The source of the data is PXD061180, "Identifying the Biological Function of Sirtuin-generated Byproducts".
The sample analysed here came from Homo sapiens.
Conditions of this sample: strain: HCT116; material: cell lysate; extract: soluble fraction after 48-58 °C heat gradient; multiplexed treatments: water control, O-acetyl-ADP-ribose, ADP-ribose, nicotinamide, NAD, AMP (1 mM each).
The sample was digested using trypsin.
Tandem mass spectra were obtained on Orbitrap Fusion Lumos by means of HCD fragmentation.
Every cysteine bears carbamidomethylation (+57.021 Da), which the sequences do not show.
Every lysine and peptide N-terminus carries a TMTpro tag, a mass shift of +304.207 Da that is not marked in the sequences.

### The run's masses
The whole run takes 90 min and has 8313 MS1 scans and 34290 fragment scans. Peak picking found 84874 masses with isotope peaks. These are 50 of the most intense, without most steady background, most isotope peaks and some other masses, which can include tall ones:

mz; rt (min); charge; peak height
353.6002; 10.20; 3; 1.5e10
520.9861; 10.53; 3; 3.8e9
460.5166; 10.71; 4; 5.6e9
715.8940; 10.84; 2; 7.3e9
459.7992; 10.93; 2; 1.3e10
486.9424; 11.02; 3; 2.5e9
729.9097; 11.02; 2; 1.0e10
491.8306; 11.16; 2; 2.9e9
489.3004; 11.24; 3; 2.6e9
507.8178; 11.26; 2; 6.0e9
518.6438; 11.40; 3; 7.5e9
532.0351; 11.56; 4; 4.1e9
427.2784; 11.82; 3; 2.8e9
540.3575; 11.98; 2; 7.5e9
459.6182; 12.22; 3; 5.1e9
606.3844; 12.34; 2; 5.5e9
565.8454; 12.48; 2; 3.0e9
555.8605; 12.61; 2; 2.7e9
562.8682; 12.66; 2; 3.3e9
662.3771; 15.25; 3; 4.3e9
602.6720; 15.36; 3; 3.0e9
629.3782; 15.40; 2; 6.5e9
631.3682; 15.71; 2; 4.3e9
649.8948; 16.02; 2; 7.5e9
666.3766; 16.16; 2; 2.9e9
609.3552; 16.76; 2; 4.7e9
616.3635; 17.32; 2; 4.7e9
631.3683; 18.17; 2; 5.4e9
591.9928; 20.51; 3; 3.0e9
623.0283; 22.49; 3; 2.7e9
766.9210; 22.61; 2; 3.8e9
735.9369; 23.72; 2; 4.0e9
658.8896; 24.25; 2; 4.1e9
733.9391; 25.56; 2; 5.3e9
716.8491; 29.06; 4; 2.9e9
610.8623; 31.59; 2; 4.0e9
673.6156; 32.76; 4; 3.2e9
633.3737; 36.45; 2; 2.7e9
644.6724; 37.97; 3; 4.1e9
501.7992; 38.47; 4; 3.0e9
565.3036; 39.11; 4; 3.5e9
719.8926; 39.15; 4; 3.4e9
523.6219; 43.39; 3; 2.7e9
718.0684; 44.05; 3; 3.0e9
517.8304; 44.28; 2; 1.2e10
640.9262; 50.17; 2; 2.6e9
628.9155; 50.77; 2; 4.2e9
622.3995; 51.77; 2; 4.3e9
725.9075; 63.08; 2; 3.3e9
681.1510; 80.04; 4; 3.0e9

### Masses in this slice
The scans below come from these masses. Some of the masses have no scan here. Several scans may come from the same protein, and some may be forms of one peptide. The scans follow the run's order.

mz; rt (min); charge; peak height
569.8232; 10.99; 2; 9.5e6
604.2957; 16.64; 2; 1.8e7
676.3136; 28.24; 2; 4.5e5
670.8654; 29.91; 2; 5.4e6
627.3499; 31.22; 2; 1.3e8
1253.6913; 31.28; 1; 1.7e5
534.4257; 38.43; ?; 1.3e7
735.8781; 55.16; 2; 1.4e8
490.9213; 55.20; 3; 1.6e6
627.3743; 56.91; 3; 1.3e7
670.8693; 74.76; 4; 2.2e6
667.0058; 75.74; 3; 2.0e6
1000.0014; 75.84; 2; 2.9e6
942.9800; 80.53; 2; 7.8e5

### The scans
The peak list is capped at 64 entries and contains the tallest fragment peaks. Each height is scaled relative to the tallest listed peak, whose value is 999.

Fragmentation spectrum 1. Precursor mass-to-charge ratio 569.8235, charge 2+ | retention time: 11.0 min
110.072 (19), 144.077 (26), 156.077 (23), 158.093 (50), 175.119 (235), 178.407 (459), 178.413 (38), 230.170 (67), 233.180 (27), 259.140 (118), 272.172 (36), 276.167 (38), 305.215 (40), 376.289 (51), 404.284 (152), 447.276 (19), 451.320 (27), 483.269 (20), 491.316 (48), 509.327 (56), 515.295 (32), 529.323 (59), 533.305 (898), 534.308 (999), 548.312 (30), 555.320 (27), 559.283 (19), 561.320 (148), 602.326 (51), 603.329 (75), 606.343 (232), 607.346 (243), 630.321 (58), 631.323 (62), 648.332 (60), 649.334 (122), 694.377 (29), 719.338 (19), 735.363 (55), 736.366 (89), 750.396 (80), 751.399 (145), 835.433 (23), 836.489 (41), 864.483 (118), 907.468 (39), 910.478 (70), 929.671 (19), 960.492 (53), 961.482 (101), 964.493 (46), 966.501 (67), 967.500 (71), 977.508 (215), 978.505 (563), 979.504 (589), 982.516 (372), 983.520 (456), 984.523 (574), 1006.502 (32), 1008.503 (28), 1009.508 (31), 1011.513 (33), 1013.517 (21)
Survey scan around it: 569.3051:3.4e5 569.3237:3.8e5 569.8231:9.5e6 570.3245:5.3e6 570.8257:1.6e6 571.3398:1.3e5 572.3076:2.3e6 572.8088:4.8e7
Assigned peaks:
158.093 y1-NH3
175.119 y1
259.140 y2-NH3
276.167 y2
305.215 intact tag
376.289 a1
404.284 b1
491.316 b2
515.295 y5-H2O
533.305 y5
606.343 b3
630.321 y6-H2O
648.332 y6
735.363 y7
750.396 b5
Proposed sequence: VSN(+0.98)SGITR
Certainty: 99%
Could also be: -
Protein: T-complex protein 1 subunit delta (CCT4, P50991)

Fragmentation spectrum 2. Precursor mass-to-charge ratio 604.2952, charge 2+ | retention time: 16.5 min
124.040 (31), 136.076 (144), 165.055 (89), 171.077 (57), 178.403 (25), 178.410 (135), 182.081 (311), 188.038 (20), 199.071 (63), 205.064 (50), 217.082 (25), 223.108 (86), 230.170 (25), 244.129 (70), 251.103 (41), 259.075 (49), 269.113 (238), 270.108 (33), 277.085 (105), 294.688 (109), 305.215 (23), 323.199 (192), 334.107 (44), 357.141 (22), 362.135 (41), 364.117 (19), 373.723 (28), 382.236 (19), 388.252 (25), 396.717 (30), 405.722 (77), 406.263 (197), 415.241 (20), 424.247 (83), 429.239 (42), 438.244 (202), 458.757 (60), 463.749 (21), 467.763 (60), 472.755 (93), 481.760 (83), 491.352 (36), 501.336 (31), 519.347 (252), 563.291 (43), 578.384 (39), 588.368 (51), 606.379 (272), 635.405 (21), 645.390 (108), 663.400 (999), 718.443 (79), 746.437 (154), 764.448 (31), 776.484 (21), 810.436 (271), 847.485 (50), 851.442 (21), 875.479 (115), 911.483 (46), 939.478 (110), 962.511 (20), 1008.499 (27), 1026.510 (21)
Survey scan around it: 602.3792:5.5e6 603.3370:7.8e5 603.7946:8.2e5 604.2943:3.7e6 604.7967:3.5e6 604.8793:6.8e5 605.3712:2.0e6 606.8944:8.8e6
Assigned peaks:
136.076 immonium Y
182.081 y1
199.071 int ES-H2O
205.064 int GM(+15.99)
217.082 int ES
251.103 y2-H2O
259.075 int M(+15.99)E-H2O
269.113 y2
277.085 int M(+15.99)E
305.215 intact tag
334.107 int GM(+15.99)E
364.117 int M(+15.99)ES
406.263 b1
491.352 a2
501.336 b2-H2O
519.347 b2
578.384 a3
588.368 b3-H2O
606.379 b3
635.405 a4
645.390 b4-H2O
663.400 b4
746.437 b5-CH4SO
810.436 b5
875.479 b6-CH4SO
911.483 a6
939.478 b6
962.511 b7-CH4SO
1008.499 b7-H2O
1026.510 b7
Proposed sequence: TLSGM(+15.99)ESY
Certainty: 99%
Could also be: -
Protein: T-complex protein 1 subunit delta (CCT4, P50991)

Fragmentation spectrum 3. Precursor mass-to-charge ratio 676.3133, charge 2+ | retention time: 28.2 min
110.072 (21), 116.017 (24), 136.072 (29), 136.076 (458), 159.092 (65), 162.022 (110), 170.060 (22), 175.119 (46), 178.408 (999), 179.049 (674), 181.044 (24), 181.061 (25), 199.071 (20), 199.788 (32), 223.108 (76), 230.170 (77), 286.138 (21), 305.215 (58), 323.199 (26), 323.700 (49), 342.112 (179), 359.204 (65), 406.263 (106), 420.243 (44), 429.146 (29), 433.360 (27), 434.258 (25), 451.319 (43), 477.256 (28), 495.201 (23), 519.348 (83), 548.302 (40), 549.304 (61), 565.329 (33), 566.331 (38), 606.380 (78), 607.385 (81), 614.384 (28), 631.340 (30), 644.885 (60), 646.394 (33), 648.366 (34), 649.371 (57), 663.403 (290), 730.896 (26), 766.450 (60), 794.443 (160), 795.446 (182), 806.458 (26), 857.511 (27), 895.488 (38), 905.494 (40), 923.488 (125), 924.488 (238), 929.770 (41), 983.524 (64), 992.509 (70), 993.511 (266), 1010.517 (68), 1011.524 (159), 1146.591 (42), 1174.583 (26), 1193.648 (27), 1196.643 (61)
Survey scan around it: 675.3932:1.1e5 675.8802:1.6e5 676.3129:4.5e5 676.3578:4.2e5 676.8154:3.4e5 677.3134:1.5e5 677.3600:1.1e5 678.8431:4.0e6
Relative to scan 2, this peptide measures about 144.04 Da heavier. The peaks in common include scan 2's b1, b2, b3 and b4.
Assigned peaks:
136.076 immonium Y
179.049 y1
305.215 intact tag
342.112 y2
406.263 b1
429.146 y3
519.348 b2
606.380 b3
663.403 b4
766.450 a5
794.443 b5
895.488 a6
923.488 b6
992.509 b7-H2O
1010.517 b7
Proposed sequence: TLSGMESYC
Certainty: 99%
Could also be: -
Protein: T-complex protein 1 subunit delta (CCT4, P50991)

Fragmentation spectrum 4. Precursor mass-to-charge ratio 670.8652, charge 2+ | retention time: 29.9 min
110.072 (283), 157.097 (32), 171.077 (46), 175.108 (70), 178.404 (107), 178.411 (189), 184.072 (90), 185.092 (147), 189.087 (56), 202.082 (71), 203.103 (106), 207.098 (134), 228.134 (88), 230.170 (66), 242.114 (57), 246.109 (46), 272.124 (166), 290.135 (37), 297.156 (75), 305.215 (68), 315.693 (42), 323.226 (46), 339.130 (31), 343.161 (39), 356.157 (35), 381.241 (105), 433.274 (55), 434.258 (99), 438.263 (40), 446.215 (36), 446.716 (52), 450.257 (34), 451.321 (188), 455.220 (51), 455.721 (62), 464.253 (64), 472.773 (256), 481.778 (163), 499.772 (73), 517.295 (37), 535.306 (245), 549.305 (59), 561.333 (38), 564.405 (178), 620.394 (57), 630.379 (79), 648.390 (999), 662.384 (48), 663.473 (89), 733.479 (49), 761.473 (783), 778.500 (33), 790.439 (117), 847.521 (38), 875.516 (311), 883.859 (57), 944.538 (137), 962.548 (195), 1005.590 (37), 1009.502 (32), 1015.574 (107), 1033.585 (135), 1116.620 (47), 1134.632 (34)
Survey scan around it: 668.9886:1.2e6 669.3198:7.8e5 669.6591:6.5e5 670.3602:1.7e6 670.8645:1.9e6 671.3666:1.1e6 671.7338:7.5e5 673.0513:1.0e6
Assigned peaks:
175.108 int TT-CO
184.072 int NS-H2O
185.092 int TT-H2O
189.087 y2-H2O
202.082 int NS
203.103 int TT
207.098 y2
228.134 int LN
290.135 y3-H2O
305.215 intact tag
434.258 b1
517.295 b2-H2O
535.306 b2
620.394 a3
630.379 b3-H2O
648.390 b3
733.479 a4
761.473 b4
847.521 a5
875.516 b5
944.538 b6-H2O
962.548 b6
1005.590 a7
1015.574 b7-H2O
1033.585 b7
1116.620 b8-H2O
1134.632 b8
Proposed sequence: ETLLNSATTS
Certainty: 99%
Could also be: -
Protein: T-complex protein 1 subunit delta (CCT4, P50991)

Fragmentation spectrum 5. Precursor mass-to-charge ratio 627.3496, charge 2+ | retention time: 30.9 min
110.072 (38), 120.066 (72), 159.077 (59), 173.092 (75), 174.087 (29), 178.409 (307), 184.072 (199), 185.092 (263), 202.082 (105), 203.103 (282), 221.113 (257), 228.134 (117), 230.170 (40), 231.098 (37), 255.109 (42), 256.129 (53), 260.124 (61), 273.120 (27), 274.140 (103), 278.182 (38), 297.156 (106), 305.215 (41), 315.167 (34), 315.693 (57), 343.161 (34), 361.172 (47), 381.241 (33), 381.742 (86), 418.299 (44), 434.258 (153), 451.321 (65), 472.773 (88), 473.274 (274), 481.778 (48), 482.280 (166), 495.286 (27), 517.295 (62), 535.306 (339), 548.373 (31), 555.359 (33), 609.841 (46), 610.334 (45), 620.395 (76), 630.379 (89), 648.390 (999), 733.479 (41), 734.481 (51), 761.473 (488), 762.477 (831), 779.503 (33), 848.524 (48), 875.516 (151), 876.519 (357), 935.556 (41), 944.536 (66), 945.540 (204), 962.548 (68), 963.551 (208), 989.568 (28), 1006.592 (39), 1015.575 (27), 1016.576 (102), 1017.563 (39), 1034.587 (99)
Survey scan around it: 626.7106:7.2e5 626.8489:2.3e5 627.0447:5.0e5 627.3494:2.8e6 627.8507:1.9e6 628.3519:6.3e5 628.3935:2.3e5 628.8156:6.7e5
Relative to scan 4, the neutral mass is about 87.03 Da lighter. Recurring here: scan 4's b1, b2, b3, b4, b5 and b6. Shifted by that mass: that scan's y2 to 120.066 (y1 here).
Assigned peaks:
120.066 y1
159.077 int SA
173.092 int AT
174.087 int NS-CO
184.072 int NS-H2O
202.082 int NS
203.103 y2-H2O
221.113 y2
228.134 int LN
255.109 int NSA-H2O
260.124 int SAT
273.120 int NSA
274.140 y3-H2O
297.156 int LNS-H2O
305.215 intact tag
315.167 int LNS
361.172 y4-H2O
434.258 b1
517.295 b2-H2O
535.306 b2
620.395 a3
630.379 b3-H2O
648.390 b3
733.479 a4
761.473 b4
875.516 b5
944.536 b6-H2O
962.548 b6
1015.575 b7-H2O
Proposed sequence: ETLLNSATT
Certainty: 99%
Could also be: -
Protein: T-complex protein 1 subunit delta (CCT4, P50991)

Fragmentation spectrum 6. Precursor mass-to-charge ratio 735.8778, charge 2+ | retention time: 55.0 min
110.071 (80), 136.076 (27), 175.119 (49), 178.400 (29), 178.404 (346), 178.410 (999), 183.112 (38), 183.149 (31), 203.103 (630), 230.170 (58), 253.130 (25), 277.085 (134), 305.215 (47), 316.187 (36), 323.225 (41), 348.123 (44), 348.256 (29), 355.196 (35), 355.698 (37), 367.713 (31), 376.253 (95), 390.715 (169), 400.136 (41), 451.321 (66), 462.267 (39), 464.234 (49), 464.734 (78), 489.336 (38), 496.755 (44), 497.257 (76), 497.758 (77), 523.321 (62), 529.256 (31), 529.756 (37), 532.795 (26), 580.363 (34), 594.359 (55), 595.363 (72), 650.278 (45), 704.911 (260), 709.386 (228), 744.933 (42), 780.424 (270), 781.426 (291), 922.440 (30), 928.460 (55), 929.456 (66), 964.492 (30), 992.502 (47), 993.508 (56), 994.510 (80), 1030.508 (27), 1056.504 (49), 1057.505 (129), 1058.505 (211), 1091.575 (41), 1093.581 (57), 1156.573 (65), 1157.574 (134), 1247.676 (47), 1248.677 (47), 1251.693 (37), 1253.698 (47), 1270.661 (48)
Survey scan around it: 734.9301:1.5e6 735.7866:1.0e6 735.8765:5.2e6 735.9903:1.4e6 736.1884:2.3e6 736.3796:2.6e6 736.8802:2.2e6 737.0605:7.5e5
Assigned peaks:
203.103 y2
305.215 intact tag
316.187 y3
348.123 int AM(+15.99)E
348.256 a1
376.253 b1
523.321 b2
594.359 b3
709.386 b4
780.424 b5
992.502 b7-CH4SO
993.508 b7-CH4SO M+1
1056.504 b7
1091.575 b8-CH4SO
Proposed sequence: AFADAM(+15.99)EVIPS
Certainty: 99%
Could also be: -
Protein: T-complex protein 1 subunit delta (CCT4, P50991)

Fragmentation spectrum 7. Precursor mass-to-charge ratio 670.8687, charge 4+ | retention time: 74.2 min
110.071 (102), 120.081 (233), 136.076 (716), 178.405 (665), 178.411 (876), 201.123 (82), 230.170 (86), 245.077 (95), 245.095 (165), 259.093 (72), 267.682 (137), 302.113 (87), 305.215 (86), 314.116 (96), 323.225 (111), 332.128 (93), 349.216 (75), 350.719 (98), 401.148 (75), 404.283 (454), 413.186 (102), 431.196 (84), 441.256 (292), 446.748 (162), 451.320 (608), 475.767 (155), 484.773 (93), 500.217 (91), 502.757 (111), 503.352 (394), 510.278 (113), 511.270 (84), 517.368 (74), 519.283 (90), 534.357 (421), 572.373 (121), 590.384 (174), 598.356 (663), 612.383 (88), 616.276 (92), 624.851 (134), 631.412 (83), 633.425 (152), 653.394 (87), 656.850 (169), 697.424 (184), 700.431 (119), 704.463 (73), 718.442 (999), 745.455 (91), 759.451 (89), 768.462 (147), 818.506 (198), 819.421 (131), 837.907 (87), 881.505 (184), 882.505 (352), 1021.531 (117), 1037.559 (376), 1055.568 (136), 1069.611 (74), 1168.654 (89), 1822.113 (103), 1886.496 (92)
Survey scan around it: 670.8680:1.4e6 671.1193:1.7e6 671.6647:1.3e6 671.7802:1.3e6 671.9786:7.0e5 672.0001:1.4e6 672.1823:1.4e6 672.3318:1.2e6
Assigned peaks:
136.076 immonium Y
201.123 int SL
245.095 int PM(+15.99)
305.215 intact tag
314.116 int SPM(+15.99)-H2O
332.128 int SPM(+15.99)
349.216 y3^2
404.283 b1
431.196 int PM(+15.99)SV
451.320 y1
503.352 b2
534.357 y2-CH4SO
572.373 b3-H2O
590.384 b3
598.356 y2
616.276 int PM(+15.99)SVNA
624.851 y9-CH4SO^2
633.425 y3-CH4SO
656.850 y9^2
697.424 y3
700.431 b4-H2O
704.463 y4-CH4SO
718.442 b4
768.462 y4
818.506 y5-CH4SO
881.505 b5
882.505 y5
1037.559 b7-H2O
1055.568 b7
1168.654 b8
Proposed sequence: VVSQYSSLLSPM(+15.99)SVNAVM(+15.99)K
Certainty: 99%
Could also be: -
Protein: T-complex protein 1 subunit delta (CCT4, P50991)

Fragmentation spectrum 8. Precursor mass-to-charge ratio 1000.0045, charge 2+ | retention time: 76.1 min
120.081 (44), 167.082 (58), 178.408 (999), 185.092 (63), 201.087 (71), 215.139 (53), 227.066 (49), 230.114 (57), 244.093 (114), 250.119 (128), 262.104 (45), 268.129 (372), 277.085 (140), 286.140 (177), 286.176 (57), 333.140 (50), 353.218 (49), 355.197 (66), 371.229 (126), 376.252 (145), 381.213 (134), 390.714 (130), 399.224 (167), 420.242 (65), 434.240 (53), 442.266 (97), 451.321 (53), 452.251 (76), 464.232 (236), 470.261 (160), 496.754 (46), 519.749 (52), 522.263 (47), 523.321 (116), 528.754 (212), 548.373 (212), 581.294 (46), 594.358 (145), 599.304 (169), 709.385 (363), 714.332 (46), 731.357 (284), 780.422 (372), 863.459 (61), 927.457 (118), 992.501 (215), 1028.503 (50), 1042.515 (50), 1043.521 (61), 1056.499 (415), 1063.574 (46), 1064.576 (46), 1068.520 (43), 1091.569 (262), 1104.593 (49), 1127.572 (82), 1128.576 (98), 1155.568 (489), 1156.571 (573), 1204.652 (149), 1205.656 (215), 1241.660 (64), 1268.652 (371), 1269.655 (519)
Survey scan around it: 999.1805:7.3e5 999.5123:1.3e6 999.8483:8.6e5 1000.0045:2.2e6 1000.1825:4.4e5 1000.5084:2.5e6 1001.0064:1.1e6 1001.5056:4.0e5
Against scan 6, this peptide measures about 528.25 Da heavier. Shared peaks include that scan's b1, b2, b3, b4, b5 and b7. Moved by the same mass: scan 6's y2 to 731.357 (y7 here).
Assigned peaks:
120.081 immonium F
244.093 y2-H2O
262.104 y2
268.129 int PST-H2O
286.140 int PST
286.176 int TLA
333.140 y3
376.252 b1
399.224 int IPST
470.261 int PSTLA
523.321 b2
594.358 b3
599.304 int PSTLAE
709.385 b4
714.332 y7-NH3
731.357 y7
780.422 b5
863.459 b6-CH4SO
927.457 b6
992.501 b7-CH4SO
1028.503 a7
1056.499 b7
1091.569 b8-CH4SO
1127.572 a8
1128.576 a8 M+1
1155.568 b8
1156.571 b8 M+1
1204.652 b9-CH4SO
1205.656 b9-CH4SO M+1
1268.652 b9
1269.655 b9 M+1
Proposed sequence: AFADAM(+15.99)EVIPSTLAEN
Certainty: 99%
Could also be: -
Protein: T-complex protein 1 subunit delta (CCT4, P50991)

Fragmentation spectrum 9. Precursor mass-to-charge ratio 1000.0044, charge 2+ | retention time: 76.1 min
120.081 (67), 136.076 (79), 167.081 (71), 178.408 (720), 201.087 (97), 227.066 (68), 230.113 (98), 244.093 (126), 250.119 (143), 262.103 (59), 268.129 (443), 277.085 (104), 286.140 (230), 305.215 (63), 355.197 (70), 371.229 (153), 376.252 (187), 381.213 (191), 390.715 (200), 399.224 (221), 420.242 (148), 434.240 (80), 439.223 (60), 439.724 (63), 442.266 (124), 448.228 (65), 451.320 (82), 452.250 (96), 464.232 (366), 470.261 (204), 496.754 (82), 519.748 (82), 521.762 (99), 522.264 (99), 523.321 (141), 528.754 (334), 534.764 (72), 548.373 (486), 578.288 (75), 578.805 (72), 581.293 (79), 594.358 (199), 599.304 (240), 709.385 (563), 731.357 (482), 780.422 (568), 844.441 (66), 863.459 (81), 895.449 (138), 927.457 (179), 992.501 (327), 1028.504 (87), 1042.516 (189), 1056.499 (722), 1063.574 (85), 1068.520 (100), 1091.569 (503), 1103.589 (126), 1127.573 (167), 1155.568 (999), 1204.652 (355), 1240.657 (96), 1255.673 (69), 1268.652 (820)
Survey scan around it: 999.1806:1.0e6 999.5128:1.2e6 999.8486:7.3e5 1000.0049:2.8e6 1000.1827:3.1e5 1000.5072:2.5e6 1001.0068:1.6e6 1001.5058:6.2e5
The same precursor as scan 8 and at about the same time. Shared peaks include that scan's b4, b5, b6, b7, b8, b9, y2 and y7.
Assigned peaks:
120.081 immonium F
244.093 y2-H2O
262.103 y2
268.129 int PST-H2O
286.140 int PST
305.215 intact tag
376.252 b1
399.224 int IPST
470.261 int PSTLA
523.321 b2
594.358 b3
599.304 int PSTLAE
709.385 b4
731.357 y7
780.422 b5
844.441 y8
863.459 b6-CH4SO
927.457 b6
992.501 b7-CH4SO
1028.504 a7
1056.499 b7
1091.569 b8-CH4SO
1127.573 a8
1155.568 b8
1204.652 b9-CH4SO
1240.657 a9
1268.652 b9
Proposed sequence: AFADAM(+15.99)EVIPSTLAEN
Certainty: 99%
Could also be: -
Protein: T-complex protein 1 subunit delta (CCT4, P50991)

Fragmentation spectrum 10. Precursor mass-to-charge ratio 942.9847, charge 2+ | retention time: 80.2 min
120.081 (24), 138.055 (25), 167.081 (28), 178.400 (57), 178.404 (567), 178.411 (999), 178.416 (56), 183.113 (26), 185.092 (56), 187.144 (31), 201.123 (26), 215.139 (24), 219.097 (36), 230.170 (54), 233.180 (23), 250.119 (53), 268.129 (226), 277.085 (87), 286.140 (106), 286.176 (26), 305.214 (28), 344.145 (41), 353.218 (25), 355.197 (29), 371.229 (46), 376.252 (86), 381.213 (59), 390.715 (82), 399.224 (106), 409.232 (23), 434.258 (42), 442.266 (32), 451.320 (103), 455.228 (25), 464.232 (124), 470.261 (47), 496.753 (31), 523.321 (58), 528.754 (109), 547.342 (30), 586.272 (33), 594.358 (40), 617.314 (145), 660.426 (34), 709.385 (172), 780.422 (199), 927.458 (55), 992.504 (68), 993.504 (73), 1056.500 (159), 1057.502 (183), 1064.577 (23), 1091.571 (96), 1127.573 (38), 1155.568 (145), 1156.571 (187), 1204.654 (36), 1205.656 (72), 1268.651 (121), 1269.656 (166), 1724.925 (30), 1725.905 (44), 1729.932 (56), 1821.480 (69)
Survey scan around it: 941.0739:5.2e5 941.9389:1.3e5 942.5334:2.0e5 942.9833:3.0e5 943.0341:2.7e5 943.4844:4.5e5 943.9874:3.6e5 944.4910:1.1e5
Against scan 9, the neutral mass is about 114.04 Da lighter. The peaks in common include that scan's b2, b3, b4, b5, b6, b7, b8 and b9. Shifted by that mass: that scan's y7 to 617.314 (y6 here).
Assigned peaks:
120.081 immonium F
219.097 y2
268.129 int PST-H2O
286.140 int PST
286.176 int TLA
305.214 intact tag
376.252 b1
399.224 int IPST
470.261 int PSTLA
523.321 b2
594.358 b3
617.314 y6
709.385 b4
780.422 b5
927.458 b6
992.504 b7-CH4SO
993.504 b7-CH4SO M+1
1056.500 b7
1057.502 b7 M+1
1091.571 b8-CH4SO
1127.573 a8
1155.568 b8
1156.571 b8 M+1
1204.654 b9-CH4SO
1268.651 b9
1269.656 b9 M+1
Proposed sequence: AFADAM(+15.99)EVIPSTLAE
Certainty: 99%
Could also be: -
Protein: T-complex protein 1 subunit delta (CCT4, P50991)

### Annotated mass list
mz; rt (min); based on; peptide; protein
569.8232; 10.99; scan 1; VSN(+0.98)SGITR; CCT4
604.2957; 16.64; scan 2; TLSGM(+15.99)ESY; CCT4
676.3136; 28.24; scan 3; TLSGMESYC; CCT4
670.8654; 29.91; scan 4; ETLLNSATTS; CCT4
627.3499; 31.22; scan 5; ETLLNSATT; CCT4
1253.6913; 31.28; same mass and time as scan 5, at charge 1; ETLLNSATT; CCT4
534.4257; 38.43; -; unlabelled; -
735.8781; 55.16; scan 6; AFADAM(+15.99)EVIPS; CCT4
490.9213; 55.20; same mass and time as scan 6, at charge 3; AFADAM(+15.99)EVIPS; CCT4
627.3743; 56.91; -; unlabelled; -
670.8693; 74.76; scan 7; VVSQYSSLLSPM(+15.99)SVNAVM(+15.99)K; CCT4
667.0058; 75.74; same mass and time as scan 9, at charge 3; AFADAM(+15.99)EVIPSTLAEN; CCT4
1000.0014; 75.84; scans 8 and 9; AFADAM(+15.99)EVIPSTLAEN; CCT4
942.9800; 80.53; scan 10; AFADAM(+15.99)EVIPSTLAE; CCT4

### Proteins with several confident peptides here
- Scans 1, 2, 3, 4, 5, 6, 7, 8, 9 and 10: 9 peptides of T-complex protein 1 subunit delta (CCT4, P50991). These scans cover residues 161-170, 175-193, 233-240, 442-450 and 453-468 of its 539 residues.